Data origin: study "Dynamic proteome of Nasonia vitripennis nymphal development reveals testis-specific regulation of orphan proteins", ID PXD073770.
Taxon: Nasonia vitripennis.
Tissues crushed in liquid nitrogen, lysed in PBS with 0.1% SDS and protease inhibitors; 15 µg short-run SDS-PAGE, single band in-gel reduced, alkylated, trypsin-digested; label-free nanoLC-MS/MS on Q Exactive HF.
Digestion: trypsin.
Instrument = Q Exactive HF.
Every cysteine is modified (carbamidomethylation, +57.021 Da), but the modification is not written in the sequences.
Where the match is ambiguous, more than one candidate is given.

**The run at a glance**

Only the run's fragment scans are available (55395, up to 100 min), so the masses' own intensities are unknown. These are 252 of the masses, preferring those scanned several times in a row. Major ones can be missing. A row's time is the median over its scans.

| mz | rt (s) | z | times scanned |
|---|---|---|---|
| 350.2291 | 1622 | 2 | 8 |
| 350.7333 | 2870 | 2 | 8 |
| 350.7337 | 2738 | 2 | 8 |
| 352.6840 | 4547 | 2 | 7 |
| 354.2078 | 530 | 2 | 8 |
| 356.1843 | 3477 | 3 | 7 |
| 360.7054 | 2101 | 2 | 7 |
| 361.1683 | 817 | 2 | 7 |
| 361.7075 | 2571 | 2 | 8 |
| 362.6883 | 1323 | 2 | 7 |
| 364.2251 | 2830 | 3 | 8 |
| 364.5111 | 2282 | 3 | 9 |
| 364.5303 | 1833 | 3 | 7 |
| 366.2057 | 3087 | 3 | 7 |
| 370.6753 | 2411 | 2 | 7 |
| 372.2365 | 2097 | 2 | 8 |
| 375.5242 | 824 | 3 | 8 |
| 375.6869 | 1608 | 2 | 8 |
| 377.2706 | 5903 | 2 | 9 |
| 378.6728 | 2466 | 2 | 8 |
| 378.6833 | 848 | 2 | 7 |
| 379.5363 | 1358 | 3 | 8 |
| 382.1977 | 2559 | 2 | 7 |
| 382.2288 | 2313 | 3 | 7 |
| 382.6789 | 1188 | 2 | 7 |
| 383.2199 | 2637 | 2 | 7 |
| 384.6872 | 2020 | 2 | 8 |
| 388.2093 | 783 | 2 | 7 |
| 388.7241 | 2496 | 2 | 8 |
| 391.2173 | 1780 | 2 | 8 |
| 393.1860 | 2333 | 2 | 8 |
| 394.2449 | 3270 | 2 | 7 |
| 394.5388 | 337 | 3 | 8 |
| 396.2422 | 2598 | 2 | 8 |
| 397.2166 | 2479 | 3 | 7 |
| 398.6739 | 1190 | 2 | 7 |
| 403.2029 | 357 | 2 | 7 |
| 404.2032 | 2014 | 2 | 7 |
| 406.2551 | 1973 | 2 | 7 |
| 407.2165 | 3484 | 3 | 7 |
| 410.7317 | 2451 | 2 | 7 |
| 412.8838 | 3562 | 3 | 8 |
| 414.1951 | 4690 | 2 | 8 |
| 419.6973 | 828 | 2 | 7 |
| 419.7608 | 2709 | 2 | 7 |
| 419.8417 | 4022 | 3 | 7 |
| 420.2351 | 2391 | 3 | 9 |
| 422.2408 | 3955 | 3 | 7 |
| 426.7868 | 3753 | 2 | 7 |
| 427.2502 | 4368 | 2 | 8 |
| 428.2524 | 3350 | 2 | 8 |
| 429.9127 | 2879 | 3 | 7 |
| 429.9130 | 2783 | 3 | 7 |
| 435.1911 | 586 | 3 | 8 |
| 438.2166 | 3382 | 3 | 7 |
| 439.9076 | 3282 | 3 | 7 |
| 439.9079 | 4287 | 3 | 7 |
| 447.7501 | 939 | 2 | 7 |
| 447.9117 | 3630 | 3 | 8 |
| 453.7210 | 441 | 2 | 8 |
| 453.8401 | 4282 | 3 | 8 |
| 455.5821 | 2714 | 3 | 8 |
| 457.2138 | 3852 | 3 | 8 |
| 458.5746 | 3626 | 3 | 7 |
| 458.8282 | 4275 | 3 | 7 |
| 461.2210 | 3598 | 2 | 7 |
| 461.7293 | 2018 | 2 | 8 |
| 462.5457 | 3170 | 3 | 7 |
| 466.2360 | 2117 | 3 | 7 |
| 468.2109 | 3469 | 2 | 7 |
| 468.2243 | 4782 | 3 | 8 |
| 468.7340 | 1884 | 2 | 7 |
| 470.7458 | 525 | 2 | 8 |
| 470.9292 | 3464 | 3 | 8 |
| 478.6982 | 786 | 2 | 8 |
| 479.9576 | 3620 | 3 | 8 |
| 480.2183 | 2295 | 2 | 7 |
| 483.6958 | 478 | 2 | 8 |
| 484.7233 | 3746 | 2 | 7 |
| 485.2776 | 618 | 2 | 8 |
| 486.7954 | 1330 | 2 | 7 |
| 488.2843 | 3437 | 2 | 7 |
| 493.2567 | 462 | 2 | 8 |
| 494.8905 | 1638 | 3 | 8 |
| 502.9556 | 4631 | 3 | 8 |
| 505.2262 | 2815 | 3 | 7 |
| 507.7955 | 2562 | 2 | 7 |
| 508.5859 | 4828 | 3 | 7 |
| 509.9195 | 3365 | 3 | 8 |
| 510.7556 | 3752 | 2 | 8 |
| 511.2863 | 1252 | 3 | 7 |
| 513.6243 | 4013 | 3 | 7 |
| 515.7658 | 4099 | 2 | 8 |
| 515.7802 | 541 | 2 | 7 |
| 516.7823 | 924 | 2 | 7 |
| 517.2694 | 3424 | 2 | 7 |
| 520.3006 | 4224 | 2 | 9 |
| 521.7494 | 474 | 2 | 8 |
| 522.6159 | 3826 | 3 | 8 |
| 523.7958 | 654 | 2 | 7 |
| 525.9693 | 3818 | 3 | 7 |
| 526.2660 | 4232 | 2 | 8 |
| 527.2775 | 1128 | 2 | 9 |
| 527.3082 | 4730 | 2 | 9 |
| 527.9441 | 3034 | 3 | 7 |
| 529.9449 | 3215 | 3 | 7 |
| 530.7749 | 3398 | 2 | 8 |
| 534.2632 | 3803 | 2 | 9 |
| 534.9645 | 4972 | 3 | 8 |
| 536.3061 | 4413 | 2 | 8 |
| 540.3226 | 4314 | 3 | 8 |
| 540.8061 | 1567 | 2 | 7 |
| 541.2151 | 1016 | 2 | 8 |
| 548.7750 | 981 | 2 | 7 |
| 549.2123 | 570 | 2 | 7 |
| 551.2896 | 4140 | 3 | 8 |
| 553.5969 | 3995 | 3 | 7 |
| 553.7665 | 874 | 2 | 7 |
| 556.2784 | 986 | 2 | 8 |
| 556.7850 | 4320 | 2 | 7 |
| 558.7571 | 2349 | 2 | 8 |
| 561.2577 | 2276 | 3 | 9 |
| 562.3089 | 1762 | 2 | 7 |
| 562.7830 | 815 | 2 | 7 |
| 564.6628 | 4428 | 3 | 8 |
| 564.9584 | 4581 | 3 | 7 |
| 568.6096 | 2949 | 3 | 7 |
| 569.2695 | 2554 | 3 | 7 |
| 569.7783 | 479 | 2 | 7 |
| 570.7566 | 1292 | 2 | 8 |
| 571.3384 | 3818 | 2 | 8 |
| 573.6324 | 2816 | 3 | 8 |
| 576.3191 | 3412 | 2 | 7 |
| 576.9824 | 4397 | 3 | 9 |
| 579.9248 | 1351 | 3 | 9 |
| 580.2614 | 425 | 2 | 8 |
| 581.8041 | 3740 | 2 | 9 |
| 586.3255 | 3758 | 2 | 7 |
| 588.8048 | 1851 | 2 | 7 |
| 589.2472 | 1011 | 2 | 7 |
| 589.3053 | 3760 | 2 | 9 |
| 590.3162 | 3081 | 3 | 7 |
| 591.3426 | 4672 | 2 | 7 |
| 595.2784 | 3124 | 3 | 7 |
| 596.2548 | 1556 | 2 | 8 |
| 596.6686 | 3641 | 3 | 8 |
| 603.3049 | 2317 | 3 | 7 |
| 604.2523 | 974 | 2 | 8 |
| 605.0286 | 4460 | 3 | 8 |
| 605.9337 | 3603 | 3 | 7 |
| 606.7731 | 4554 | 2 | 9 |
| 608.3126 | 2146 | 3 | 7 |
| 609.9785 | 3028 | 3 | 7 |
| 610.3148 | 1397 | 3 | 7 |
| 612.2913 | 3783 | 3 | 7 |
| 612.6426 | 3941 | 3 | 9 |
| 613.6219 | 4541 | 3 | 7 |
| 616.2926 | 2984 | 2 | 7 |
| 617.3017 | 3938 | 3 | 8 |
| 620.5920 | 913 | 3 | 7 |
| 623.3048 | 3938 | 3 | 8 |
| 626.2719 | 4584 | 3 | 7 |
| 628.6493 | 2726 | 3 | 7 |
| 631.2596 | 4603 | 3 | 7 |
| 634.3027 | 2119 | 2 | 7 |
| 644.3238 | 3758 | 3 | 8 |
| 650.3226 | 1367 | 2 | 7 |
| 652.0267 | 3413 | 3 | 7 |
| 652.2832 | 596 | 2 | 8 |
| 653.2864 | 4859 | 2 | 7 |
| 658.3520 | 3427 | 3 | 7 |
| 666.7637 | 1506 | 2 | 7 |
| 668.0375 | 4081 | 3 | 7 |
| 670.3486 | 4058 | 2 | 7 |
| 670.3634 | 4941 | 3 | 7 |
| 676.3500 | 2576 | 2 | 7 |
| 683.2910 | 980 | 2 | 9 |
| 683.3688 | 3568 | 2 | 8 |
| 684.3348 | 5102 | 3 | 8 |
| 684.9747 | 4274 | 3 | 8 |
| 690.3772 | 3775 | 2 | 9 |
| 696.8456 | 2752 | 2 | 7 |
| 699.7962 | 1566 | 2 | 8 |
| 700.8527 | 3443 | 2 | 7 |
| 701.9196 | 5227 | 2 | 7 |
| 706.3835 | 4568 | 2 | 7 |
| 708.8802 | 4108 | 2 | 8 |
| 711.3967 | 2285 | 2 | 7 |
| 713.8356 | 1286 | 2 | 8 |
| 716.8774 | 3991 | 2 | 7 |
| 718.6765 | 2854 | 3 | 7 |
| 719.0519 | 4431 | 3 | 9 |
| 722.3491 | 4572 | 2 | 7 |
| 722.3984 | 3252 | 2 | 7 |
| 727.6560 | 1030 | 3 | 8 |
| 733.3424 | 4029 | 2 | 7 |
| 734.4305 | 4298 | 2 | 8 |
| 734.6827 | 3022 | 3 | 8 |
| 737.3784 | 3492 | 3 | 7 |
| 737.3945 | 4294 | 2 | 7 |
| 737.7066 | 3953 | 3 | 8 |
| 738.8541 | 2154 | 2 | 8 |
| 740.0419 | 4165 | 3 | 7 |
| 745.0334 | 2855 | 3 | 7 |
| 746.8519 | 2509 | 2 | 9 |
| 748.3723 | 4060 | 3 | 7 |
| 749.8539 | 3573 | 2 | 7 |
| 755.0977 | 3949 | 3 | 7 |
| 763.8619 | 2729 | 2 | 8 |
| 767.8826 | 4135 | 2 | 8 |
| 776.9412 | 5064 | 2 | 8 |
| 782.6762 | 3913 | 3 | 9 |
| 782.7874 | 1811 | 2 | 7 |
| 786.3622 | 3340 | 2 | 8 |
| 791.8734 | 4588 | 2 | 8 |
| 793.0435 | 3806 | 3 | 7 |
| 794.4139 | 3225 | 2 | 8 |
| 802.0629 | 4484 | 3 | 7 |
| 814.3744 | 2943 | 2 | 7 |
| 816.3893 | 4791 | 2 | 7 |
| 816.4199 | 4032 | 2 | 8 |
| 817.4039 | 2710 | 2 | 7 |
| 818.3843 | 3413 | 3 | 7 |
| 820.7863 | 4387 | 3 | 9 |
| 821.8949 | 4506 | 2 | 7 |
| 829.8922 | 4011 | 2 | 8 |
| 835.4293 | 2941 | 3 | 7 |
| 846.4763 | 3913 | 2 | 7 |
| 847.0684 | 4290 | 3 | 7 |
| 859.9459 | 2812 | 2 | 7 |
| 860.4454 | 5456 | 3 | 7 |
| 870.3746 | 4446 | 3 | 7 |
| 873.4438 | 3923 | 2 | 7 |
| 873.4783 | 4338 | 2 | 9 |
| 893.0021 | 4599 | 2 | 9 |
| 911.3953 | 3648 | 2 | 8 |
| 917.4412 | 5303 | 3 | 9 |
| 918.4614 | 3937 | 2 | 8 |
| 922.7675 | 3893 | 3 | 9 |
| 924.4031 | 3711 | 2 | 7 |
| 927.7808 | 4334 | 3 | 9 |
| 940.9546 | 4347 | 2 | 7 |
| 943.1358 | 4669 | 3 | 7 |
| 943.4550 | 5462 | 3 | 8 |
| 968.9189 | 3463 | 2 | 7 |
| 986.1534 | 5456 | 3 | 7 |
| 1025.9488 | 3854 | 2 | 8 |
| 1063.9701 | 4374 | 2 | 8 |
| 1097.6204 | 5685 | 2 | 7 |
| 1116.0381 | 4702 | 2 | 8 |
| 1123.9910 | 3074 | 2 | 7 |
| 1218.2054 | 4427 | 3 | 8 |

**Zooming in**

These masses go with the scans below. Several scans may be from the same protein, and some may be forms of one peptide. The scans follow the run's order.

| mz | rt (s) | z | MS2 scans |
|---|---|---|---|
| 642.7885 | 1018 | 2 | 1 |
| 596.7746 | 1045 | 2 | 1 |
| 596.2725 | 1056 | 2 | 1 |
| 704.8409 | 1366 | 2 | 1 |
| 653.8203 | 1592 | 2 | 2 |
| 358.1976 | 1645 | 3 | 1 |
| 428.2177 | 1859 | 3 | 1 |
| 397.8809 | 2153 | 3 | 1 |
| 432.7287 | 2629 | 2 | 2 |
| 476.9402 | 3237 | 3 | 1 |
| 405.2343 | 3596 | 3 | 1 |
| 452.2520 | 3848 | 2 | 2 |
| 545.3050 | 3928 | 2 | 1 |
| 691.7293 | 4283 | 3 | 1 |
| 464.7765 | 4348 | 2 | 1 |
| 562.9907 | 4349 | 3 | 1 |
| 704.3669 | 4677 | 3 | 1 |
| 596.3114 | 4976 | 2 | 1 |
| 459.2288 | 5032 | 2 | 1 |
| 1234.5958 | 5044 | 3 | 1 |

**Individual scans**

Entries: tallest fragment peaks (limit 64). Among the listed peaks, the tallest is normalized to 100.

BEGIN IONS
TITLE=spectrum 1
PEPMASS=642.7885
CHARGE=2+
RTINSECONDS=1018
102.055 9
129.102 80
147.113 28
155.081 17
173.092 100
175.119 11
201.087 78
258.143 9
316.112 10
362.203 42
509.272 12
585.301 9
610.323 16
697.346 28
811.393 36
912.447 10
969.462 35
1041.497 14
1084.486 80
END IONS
Fragment assignments:
102.055	immonium E
129.102	y(1)-H2O
147.113	y(1)
173.092	a(2)
201.087	b(2)
258.143	y(2)-NH3
316.112	b(3)
362.203	y(3)
509.272	y(4)
610.323	y(5)
697.346	y(6)
811.393	y(7)
912.447	y(8)
969.462	y(9)
1084.486	y(10)
Best candidate: AEDGTNSTFSQK (99%)

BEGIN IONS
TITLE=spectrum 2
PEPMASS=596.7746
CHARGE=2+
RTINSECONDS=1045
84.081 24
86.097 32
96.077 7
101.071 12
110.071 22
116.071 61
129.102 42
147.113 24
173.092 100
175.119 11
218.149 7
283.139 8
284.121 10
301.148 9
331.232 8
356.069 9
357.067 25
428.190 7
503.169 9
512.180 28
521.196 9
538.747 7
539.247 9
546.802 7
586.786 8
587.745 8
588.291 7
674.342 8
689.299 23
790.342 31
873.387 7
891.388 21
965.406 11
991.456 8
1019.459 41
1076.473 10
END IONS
Fragment assignments:
101.071	immonium Q
116.071	y(1)
173.092	y(2)
283.139	y(3)-H2O
284.121	y(3)-NH3
301.148	y(3)
538.747	b(10)^2
539.247	b(10)^2 isotope
689.299	b(6)
790.342	b(7)
873.387	b(8)-H2O
891.388	b(8)
991.456	a(9)
1019.459	b(9)
1076.473	b(10)
Best candidate: CRGESVTTQGP via the M+1 peak (99%)

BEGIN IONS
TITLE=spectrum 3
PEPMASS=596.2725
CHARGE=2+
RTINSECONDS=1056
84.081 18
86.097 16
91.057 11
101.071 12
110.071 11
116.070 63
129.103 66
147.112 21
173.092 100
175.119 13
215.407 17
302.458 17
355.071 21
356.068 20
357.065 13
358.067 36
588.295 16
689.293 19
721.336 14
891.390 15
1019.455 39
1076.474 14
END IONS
Fragment assignments:
101.071	immonium Q
116.070	y(1)
173.092	y(2)
689.293	b(6)
891.390	b(8)
1019.455	b(9)
1076.474	b(10)
Best candidate: CRGESVTTQGP (90%)

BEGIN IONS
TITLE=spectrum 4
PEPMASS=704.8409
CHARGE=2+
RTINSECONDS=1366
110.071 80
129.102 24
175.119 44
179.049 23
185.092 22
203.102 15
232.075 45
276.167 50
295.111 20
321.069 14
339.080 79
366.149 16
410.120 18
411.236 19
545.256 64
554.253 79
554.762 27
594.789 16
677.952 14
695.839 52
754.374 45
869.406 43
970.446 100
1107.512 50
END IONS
Fragment assignments:
110.071	immonium H
175.119	y(1)
185.092	b(2)-H2O
203.102	b(2)
276.167	y(2)
545.256	y(9)-H2O^2
554.253	y(9)^2
594.789	y(10)-H2O^2
695.839	parent-H2O^2
754.374	y(6)
869.406	y(7)
970.446	y(8)
1107.512	y(9)
Best candidate: TTVHTDYSVETR (99%)

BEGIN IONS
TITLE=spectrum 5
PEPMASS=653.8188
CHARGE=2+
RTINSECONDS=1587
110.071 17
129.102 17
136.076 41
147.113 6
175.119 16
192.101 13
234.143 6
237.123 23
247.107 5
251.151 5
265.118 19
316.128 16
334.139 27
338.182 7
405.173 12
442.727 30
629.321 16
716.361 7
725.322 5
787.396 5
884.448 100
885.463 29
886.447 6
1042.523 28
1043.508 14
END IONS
Fragment assignments:
136.076	immonium Y
175.119	y(1)
237.123	a(2)
247.107	b(2)-H2O
265.118	b(2)
334.139	b(3)-H2O
405.173	b(4)-H2O
442.727	y(8)^2
629.321	y(5)
716.361	y(6)
787.396	y(7)
884.448	y(8)
1042.523	y(10)
Best candidate: YTSAPASPEVER (99%)

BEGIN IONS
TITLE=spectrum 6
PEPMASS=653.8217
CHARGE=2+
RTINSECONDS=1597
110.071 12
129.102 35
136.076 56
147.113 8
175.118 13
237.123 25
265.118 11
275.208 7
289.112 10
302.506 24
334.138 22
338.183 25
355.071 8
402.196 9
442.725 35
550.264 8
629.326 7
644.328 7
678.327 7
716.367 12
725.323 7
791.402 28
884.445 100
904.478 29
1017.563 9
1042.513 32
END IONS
The same precursor as scan 5 and at about the same time. Shared peaks include scan 5's b(2), y(1), y(5), y(6), y(8), y(8)^2 and y(10).
Fragment assignments:
136.076	immonium Y
175.118	y(1)
237.123	a(2)
265.118	b(2)
334.138	b(3)-H2O
442.725	y(8)^2
629.326	y(5)
716.367	y(6)
884.445	y(8)
1042.513	y(10)
Best candidate: YTSAPASPEVER (90%)

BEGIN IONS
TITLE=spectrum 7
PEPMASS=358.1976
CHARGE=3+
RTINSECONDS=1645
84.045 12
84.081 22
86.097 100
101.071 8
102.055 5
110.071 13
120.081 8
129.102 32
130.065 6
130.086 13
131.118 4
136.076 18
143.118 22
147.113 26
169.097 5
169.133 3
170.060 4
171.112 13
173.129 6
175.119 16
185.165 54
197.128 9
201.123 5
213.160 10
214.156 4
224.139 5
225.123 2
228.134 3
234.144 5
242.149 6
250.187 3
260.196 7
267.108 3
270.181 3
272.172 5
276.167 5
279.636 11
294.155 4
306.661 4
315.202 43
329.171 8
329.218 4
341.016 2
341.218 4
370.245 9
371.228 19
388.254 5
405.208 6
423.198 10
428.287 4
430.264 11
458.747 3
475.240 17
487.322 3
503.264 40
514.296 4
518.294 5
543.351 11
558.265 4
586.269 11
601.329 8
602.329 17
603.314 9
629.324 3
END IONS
Fragment assignments:
84.045	immonium E-H2O
84.081	immonium K-NH3
86.097	immonium L/I
101.071	immonium Q
102.055	immonium E
110.071	immonium H
129.102	a(2)
130.086	y(1)-NH3
136.076	immonium Y
147.113	y(1)
260.196	y(2)
294.155	b(3)
341.218	internal-VQL
370.245	y(3)-H2O
371.228	y(3)-NH3
388.254	y(3)
423.198	b(4)
458.747	y(7)^2
487.322	y(4)
Best candidate: GVHEYVQLK (99%)

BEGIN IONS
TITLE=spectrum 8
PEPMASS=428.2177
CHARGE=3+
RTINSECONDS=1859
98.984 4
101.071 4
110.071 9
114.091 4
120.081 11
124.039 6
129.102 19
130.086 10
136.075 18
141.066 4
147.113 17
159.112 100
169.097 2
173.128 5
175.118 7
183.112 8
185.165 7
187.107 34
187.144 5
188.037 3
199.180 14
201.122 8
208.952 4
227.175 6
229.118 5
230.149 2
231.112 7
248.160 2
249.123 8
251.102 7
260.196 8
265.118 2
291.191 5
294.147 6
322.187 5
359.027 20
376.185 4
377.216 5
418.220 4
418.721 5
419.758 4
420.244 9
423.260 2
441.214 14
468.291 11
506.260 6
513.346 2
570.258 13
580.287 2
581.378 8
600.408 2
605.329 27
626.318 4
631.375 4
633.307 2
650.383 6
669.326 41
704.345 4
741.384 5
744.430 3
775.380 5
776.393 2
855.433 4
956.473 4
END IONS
Fragment assignments: no assignments
Best candidate: no confident match

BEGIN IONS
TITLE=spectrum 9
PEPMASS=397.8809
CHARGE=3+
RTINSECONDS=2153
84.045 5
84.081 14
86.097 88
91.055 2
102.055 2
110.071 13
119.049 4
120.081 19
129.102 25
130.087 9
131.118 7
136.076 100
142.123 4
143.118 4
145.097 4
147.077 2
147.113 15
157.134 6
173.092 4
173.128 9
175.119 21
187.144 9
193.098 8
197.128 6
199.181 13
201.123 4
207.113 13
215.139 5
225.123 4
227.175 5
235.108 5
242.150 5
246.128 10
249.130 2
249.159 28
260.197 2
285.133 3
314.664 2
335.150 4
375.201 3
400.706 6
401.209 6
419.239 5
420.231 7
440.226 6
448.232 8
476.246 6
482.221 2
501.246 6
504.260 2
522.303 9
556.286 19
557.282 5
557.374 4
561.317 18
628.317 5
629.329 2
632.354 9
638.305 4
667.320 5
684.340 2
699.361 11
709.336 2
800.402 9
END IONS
Fragment assignments:
84.045	immonium Q-NH3
86.097	immonium L/I
110.071	immonium H
136.076	immonium Y
175.119	y(1)
242.150	internal-ALG
440.226	y(7)^2
501.246	y(3)
638.305	y(4)
709.336	y(5)
Best candidate: QALGIAHYYR (95%); QLAGIAHYYR (5%)

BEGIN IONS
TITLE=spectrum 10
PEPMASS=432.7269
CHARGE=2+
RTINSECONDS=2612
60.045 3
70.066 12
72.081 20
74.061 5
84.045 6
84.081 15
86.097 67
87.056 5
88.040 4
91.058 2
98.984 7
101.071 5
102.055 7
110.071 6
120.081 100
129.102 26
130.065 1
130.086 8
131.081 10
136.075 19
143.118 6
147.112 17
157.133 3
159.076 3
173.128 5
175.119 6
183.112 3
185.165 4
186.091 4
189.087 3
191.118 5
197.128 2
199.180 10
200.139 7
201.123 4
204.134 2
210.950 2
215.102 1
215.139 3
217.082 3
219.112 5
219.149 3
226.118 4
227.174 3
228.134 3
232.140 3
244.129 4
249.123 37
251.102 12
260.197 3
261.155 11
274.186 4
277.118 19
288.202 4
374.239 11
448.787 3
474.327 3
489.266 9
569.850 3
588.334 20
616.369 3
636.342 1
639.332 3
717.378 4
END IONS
Fragment assignments:
72.081	immonium V
84.045	immonium E-H2O
84.081	immonium K-NH3
86.097	immonium L/I
87.056	immonium N
88.040	immonium D
102.055	immonium E
120.081	immonium F
129.102	y(1)-H2O
130.086	y(1)-NH3
147.112	y(1)
200.139	internal-LN-CO
215.102	internal-VD
228.134	internal-LN
244.129	y(2)-NH3
249.123	a(2)
261.155	y(2)
277.118	b(2)
374.239	y(3)
489.266	y(4)
588.334	y(5)
717.378	y(6)
Best candidate: FEVDLNK (95%)

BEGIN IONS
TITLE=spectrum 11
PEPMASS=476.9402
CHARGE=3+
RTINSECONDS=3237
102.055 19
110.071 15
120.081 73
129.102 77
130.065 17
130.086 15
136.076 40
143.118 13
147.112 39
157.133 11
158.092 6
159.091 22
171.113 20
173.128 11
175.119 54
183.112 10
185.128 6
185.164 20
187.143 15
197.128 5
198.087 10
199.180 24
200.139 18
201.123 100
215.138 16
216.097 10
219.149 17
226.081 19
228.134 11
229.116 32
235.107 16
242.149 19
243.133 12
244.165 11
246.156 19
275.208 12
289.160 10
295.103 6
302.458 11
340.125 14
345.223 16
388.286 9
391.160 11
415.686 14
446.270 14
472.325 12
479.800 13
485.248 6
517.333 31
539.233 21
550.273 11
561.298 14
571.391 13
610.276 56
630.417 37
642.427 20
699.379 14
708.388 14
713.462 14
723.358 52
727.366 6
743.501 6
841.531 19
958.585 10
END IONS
Fragment assignments:
102.055	a(1)
129.102	y(1)-H2O
130.086	y(1)-NH3
147.112	y(1)
216.097	a(2)
226.081	b(2)-H2O
275.208	y(2)
340.125	b(3)-H2O
479.800	y(8)^2
517.333	y(4)
630.417	y(5)
743.501	y(6)
958.585	y(8)
Best candidate: ENNLTNIIELKK (99%)

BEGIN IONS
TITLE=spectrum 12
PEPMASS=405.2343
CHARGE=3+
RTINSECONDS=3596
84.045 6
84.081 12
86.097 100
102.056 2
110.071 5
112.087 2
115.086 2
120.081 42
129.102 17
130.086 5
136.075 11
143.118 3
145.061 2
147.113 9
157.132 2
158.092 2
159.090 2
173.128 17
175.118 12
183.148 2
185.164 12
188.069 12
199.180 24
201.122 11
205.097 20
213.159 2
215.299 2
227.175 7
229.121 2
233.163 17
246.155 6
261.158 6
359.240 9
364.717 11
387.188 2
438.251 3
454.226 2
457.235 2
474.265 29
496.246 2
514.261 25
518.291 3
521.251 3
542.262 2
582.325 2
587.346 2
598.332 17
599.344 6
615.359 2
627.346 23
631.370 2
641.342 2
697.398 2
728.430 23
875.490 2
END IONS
Fragment assignments:
84.045	immonium E-H2O
86.097	immonium L/I
102.056	a(1)
112.087	immonium R-NH3
158.092	y(1)-NH3
175.118	y(1)
229.121	y(4)-NH3^2
246.155	y(2)
359.240	y(3)
457.235	y(4)-NH3
474.265	y(4)
496.246	b(4)-H2O
514.261	b(4)
587.346	y(5)
627.346	b(5)
Best candidate: ERLDLIDIAR (99%)

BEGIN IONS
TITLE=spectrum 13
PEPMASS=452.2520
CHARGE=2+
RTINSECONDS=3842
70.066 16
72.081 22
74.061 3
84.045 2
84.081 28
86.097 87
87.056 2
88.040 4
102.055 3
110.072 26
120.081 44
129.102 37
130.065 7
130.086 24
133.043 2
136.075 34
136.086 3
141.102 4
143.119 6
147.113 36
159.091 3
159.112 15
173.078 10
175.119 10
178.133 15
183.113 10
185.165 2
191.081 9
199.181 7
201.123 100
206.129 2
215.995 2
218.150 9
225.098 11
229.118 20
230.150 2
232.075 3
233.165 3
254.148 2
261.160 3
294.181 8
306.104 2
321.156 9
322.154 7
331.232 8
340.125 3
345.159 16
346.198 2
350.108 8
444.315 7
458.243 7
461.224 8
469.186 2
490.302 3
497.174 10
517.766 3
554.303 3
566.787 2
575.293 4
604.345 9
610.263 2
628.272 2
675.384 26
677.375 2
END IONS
Fragment assignments:
84.081	immonium K-NH3
86.097	immonium L/I
88.040	a(1)
129.102	y(1)-H2O
130.086	y(1)-NH3
133.043	immonium C(cam)
147.113	y(1)
201.123	a(2)
218.150	y(2)
229.118	b(2)
232.075	internal-AC
331.232	y(3)
345.159	internal-LAC
444.315	y(4)
458.243	internal-LACL
604.345	y(5)
675.384	y(6)
Best candidate: DLACLLAK (99%)

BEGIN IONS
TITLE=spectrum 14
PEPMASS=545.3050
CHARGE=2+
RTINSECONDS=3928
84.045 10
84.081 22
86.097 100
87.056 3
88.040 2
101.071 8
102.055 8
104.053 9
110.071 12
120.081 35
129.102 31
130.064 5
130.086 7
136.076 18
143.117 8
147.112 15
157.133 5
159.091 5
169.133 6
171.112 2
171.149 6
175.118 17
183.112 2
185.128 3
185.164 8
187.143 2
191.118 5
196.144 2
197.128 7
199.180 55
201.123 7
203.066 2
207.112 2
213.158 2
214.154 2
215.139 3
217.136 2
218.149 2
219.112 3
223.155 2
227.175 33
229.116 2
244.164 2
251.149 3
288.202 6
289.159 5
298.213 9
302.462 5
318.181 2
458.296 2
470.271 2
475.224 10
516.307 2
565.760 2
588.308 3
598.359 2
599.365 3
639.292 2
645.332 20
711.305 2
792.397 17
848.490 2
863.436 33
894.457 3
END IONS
Fragment assignments:
84.045	immonium E-H2O
86.097	immonium L/I
87.056	immonium N
102.055	immonium E
120.081	immonium F
143.117	internal-GL-CO
157.133	internal-LA-CO
171.112	internal-GL
175.118	y(1)
185.128	internal-LA
191.118	internal-AF-CO
199.180	a(2)
219.112	internal-AF
227.175	b(2)
289.159	y(2)
298.213	b(3)
318.181	internal-FGL
475.224	y(4)
588.308	y(5)
645.332	y(6)
792.397	y(7)
863.436	y(8)
Best candidate: LLAFGLGENR (99%)

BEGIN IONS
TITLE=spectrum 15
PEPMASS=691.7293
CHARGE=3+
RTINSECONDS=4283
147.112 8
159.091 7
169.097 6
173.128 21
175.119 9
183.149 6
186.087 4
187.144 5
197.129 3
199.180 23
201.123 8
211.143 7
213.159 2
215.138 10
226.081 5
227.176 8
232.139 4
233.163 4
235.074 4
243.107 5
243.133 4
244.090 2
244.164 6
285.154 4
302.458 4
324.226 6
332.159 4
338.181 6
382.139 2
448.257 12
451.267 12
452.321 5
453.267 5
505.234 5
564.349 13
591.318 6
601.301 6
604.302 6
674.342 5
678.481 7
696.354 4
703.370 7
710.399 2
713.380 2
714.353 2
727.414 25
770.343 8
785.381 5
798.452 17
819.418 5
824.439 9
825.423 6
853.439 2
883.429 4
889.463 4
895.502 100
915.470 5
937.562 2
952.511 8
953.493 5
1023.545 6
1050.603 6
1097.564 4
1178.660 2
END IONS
Fragment assignments:
169.097	internal-PA
175.119	y(1)
183.149	internal-PL-CO
199.180	a(2)
211.143	internal-PL
215.138	internal-IE-CO
226.081	internal-EN-H2O
227.176	b(2)
243.107	internal-NQ
243.133	internal-IE
244.090	internal-EN
324.226	internal-PLI
332.159	internal-PAY
338.181	y(2)
448.257	y(7)^2
451.267	y(3)
452.321	b(4)
453.267	internal-PLIE
564.349	y(4)
678.481	b(6)
696.354	internal-PLIEEN
710.399	y(5)-NH3
727.414	y(5)
798.452	y(6)
895.502	y(7)
1023.545	y(8)
1050.603	b(9)
1178.660	b(10)
Best candidate: LIKPLIEENQPAYILYR (99%)

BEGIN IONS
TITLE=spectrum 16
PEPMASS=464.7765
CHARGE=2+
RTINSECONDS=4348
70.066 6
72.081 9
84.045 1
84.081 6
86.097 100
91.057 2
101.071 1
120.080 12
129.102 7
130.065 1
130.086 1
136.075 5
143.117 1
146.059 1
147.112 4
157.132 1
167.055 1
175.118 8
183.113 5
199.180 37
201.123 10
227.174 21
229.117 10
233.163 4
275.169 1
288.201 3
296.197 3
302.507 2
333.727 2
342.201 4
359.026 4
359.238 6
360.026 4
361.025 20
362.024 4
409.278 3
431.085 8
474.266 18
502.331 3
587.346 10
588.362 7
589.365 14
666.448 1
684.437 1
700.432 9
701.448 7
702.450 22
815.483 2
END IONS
Relative to scan 12, this peptide measures about 285.14 Da lighter. Shared peaks include scan 12's y(1), y(3), y(4) and y(5). Moved by the same mass: scan 12's b(4) to 229.117 (b(2) here), b(5) to 342.201 (b(3) here).
Fragment assignments:
86.097	immonium L/I
175.118	y(1)
199.180	internal-LI-CO
201.123	a(2)
227.174	internal-LI
229.117	b(2)
342.201	b(3)
359.238	y(3)
474.266	y(4)
587.346	y(5)
700.432	y(6)
Best candidate: LDLIDIAR (98%)

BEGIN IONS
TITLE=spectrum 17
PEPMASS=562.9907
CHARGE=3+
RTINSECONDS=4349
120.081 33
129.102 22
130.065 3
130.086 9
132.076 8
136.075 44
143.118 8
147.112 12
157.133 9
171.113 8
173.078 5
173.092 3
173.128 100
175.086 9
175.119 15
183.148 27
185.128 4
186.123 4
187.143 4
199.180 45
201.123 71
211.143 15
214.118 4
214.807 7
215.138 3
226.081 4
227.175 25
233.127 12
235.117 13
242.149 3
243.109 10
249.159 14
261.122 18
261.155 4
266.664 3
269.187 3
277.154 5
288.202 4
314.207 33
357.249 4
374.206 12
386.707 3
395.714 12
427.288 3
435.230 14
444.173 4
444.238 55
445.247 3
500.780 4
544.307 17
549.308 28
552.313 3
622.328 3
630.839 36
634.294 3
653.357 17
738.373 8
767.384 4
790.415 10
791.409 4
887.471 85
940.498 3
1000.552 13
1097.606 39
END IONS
Fragment assignments:
136.075	immonium Y
173.128	a(2)
175.119	y(1)
183.148	internal-PL-CO
186.123	y(3)-H2O^2
187.143	internal-TI-CO
199.180	internal-LL-CO
201.123	b(2)
211.143	internal-PL
215.138	internal-TI
227.175	internal-LL
233.127	internal-YP-CO
235.117	internal-PH
249.159	internal-IY-CO
261.122	internal-YP
277.154	internal-IY
288.202	y(2)
314.207	b(3)
374.206	internal-IYP
386.707	y(6)-H2O^2
395.714	y(6)^2
427.288	b(4)
435.230	y(7)-H2O^2
444.238	y(7)^2
500.780	y(8)^2
549.308	y(9)^2
552.313	y(4)
622.328	y(10)-NH3^2
630.839	y(10)^2
653.357	y(5)
790.415	y(6)
887.471	y(7)
1000.552	y(8)
1097.606	y(9)
Best candidate: SLLIYPLPHTYTIR (99%)

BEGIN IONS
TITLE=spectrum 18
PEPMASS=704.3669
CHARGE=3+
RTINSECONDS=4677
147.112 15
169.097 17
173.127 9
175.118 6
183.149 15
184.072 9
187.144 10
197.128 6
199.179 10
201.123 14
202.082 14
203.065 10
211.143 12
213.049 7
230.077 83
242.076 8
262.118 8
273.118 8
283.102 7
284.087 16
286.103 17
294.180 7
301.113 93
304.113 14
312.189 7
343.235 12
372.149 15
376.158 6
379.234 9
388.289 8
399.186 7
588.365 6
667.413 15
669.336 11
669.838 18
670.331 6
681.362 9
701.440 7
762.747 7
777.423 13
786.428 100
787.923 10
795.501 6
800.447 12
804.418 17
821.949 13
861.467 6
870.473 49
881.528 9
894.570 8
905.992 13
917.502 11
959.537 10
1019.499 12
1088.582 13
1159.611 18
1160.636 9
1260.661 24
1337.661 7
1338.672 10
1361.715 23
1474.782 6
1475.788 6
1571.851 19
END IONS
Fragment assignments:
147.112	y(1)
169.097	internal-AP
183.149	internal-PL-CO
202.082	a(2)
211.143	internal-PL
213.049	b(2)-NH3
230.077	b(2)
273.118	a(3)
283.102	b(3)-H2O
284.087	b(3)-NH3
294.180	internal-PLT-H2O
301.113	b(3)
312.189	internal-PLT
372.149	b(4)
379.234	internal-PAPL
388.289	y(3)
588.365	y(5)
681.362	y(12)^2
777.423	y(14)-H2O^2
786.428	y(14)^2
821.949	y(15)^2
861.467	y(16)-H2O^2
870.473	y(16)^2
905.992	y(17)^2
959.537	y(8)
1088.582	y(9)
1159.611	y(10)
1260.661	y(11)
1361.715	y(12)
1474.782	y(13)
1475.788	y(13) isotope
1571.851	y(14)
Best candidate: NDAAPAPLTTAEEELAELKK (99%)

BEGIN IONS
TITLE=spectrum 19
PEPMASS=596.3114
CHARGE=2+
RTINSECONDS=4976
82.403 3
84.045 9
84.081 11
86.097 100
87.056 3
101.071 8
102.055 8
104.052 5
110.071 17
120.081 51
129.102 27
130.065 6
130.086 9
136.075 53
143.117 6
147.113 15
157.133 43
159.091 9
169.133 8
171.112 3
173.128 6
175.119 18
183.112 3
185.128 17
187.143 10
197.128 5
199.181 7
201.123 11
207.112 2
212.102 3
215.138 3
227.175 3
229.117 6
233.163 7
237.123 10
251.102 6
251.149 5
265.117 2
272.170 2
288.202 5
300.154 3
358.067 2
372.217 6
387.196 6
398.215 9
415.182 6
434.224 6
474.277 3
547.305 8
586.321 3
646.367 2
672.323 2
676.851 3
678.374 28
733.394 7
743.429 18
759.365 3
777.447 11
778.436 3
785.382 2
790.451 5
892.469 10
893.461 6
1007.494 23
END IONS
Fragment assignments:
86.097	immonium L/I
120.081	immonium F
157.133	a(2)
159.091	immonium W
175.119	y(1)
185.128	b(2)
201.123	internal-LD-CO
229.117	internal-LD
288.202	y(2)
300.154	b(3)
415.182	b(4)
474.277	y(3)
678.374	y(5)
777.447	y(6)
892.469	y(7)
1007.494	y(8)
Best candidate: ALDDVGFWLR (99%)

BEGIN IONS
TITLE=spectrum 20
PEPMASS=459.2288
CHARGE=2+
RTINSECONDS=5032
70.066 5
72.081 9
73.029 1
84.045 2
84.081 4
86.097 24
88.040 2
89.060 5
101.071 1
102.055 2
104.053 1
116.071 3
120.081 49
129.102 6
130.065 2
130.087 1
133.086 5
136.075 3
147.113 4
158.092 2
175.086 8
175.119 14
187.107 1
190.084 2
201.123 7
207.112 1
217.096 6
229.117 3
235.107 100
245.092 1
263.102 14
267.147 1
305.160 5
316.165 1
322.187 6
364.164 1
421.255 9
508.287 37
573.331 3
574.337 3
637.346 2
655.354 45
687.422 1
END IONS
Fragment assignments:
72.081	immonium V
88.040	a(1)
120.081	immonium F
158.092	y(1)-NH3
175.119	y(1)
187.107	internal-SV
235.107	a(2)
245.092	b(2)-H2O
263.102	b(2)
305.160	y(2)-NH3
322.187	y(2)
421.255	y(3)
508.287	y(4)
637.346	y(5)-H2O
655.354	y(5)
Best candidate: DFFSVFR (99%)

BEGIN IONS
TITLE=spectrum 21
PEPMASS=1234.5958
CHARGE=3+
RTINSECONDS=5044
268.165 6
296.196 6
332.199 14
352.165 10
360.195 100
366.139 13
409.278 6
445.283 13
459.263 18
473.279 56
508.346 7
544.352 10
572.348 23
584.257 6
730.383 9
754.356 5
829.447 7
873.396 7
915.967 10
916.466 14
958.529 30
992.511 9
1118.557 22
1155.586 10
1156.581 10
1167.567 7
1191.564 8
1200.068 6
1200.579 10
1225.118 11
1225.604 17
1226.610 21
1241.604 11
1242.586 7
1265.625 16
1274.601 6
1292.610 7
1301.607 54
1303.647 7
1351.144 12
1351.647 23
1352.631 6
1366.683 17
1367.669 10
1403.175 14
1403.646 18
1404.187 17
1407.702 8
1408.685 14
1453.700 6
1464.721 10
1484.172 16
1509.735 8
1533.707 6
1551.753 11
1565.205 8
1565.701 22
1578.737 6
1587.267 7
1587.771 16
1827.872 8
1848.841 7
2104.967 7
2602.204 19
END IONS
Fragment assignments: no assignments
Best candidate: no peptide assigned

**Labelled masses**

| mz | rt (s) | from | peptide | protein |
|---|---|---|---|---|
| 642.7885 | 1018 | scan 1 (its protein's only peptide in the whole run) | AEDGTNSTFSQK | Defective in cullin neddylation protein (A0A7M7Q0A9) (rests on one peptide) |
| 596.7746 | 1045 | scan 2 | CRGESVTTQGP via the M+1 peak | Succinate dehydrogenase [ubiquinone] iron-sulfur subunit, mitochondrial (A0A7M6UNT9) |
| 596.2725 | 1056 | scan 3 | CRGESVTTQGP | Succinate dehydrogenase [ubiquinone] iron-sulfur subunit, mitochondrial (A0A7M6UNT9) |
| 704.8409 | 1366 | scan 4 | TTVHTDYSVETR | Twinfilin (A0A7M7GCZ9) |
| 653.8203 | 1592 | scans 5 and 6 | YTSAPASPEVER | Methyltransferase NSUN7 (A0A7M7HD23) |
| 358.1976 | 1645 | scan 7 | GVHEYVQLK | Twinfilin (A0A7M7GCZ9) |
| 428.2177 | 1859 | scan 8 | no label | - |
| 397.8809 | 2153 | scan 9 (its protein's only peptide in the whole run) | QALGIAHYYR | SWI/SNF-related matrix-associated actin-dependent regulator of chromatin subfamily A-like protein 1 (A0A7M7Q1D5) (rests on one peptide) |
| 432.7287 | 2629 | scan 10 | FEVDLNK | Succinate dehydrogenase [ubiquinone] iron-sulfur subunit, mitochondrial (A0A7M6UNT9) |
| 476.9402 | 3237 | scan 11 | ENNLTNIIELKK | type I protein arginine methyltransferase (A0A7M7QAJ3) |
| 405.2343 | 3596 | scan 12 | ERLDLIDIAR | Glycosyl transferase CAP10 domain-containing protein (A0A7M7GDG1) |
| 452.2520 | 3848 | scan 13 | DLACLLAK | type I protein arginine methyltransferase (A0A7M7QAJ3) |
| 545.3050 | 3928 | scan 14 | LLAFGLGENR | Methyltransferase NSUN7 (A0A7M7HD23) |
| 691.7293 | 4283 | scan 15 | LIKPLIEENQPAYILYR | Twinfilin (A0A7M7GCZ9) |
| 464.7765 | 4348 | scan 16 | LDLIDIAR | Glycosyl transferase CAP10 domain-containing protein (A0A7M7GDG1) |
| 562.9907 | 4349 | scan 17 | SLLIYPLPHTYTIR | Succinate dehydrogenase [ubiquinone] iron-sulfur subunit, mitochondrial (A0A7M6UNT9) |
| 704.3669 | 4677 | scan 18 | NDAAPAPLTTAEEELAELKK | Twinfilin (A0A7M7GCZ9) |
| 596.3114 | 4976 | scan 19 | ALDDVGFWLR | Methyltransferase NSUN7 (A0A7M7HD23) |
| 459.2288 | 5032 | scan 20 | DFFSVFR | Succinate dehydrogenase [ubiquinone] iron-sulfur subunit, mitochondrial (A0A7M6UNT9) |
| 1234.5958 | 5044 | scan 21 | no label | - |

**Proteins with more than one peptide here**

- Scans 2, 3, 10, 17 and 20: 4 peptides of Succinate dehydrogenase [ubiquinone] iron-sulfur subunit, mitochondrial (A0A7M6UNT9). These scans cover residues 91-97, 154-167, 267-273 and 320-330 of its 330 residues.
- Scans 4, 7, 15 and 18: 4 peptides of Twinfilin (100123226, A0A7M7GCZ9). These scans cover residues 56-72, 141-172 and 197-205 of its 348 residues.
- Scans 5, 6, 14 and 19: 3 peptides of Methyltransferase NSUN7 (A0A7M7HD23). These scans cover residues 236-245, 467-476 and 500-511 of its 1019 residues.
- Scans 11 and 13: 2 peptides of type I protein arginine methyltransferase (100122160, A0A7M7QAJ3). These scans cover residues 171-178 and 297-308 of its 527 residues.
- Scans 12 and 16: 2 peptides of Glycosyl transferase CAP10 domain-containing protein (A0A7M7GDG1). These scans cover residues 322-331 of its 507 residues.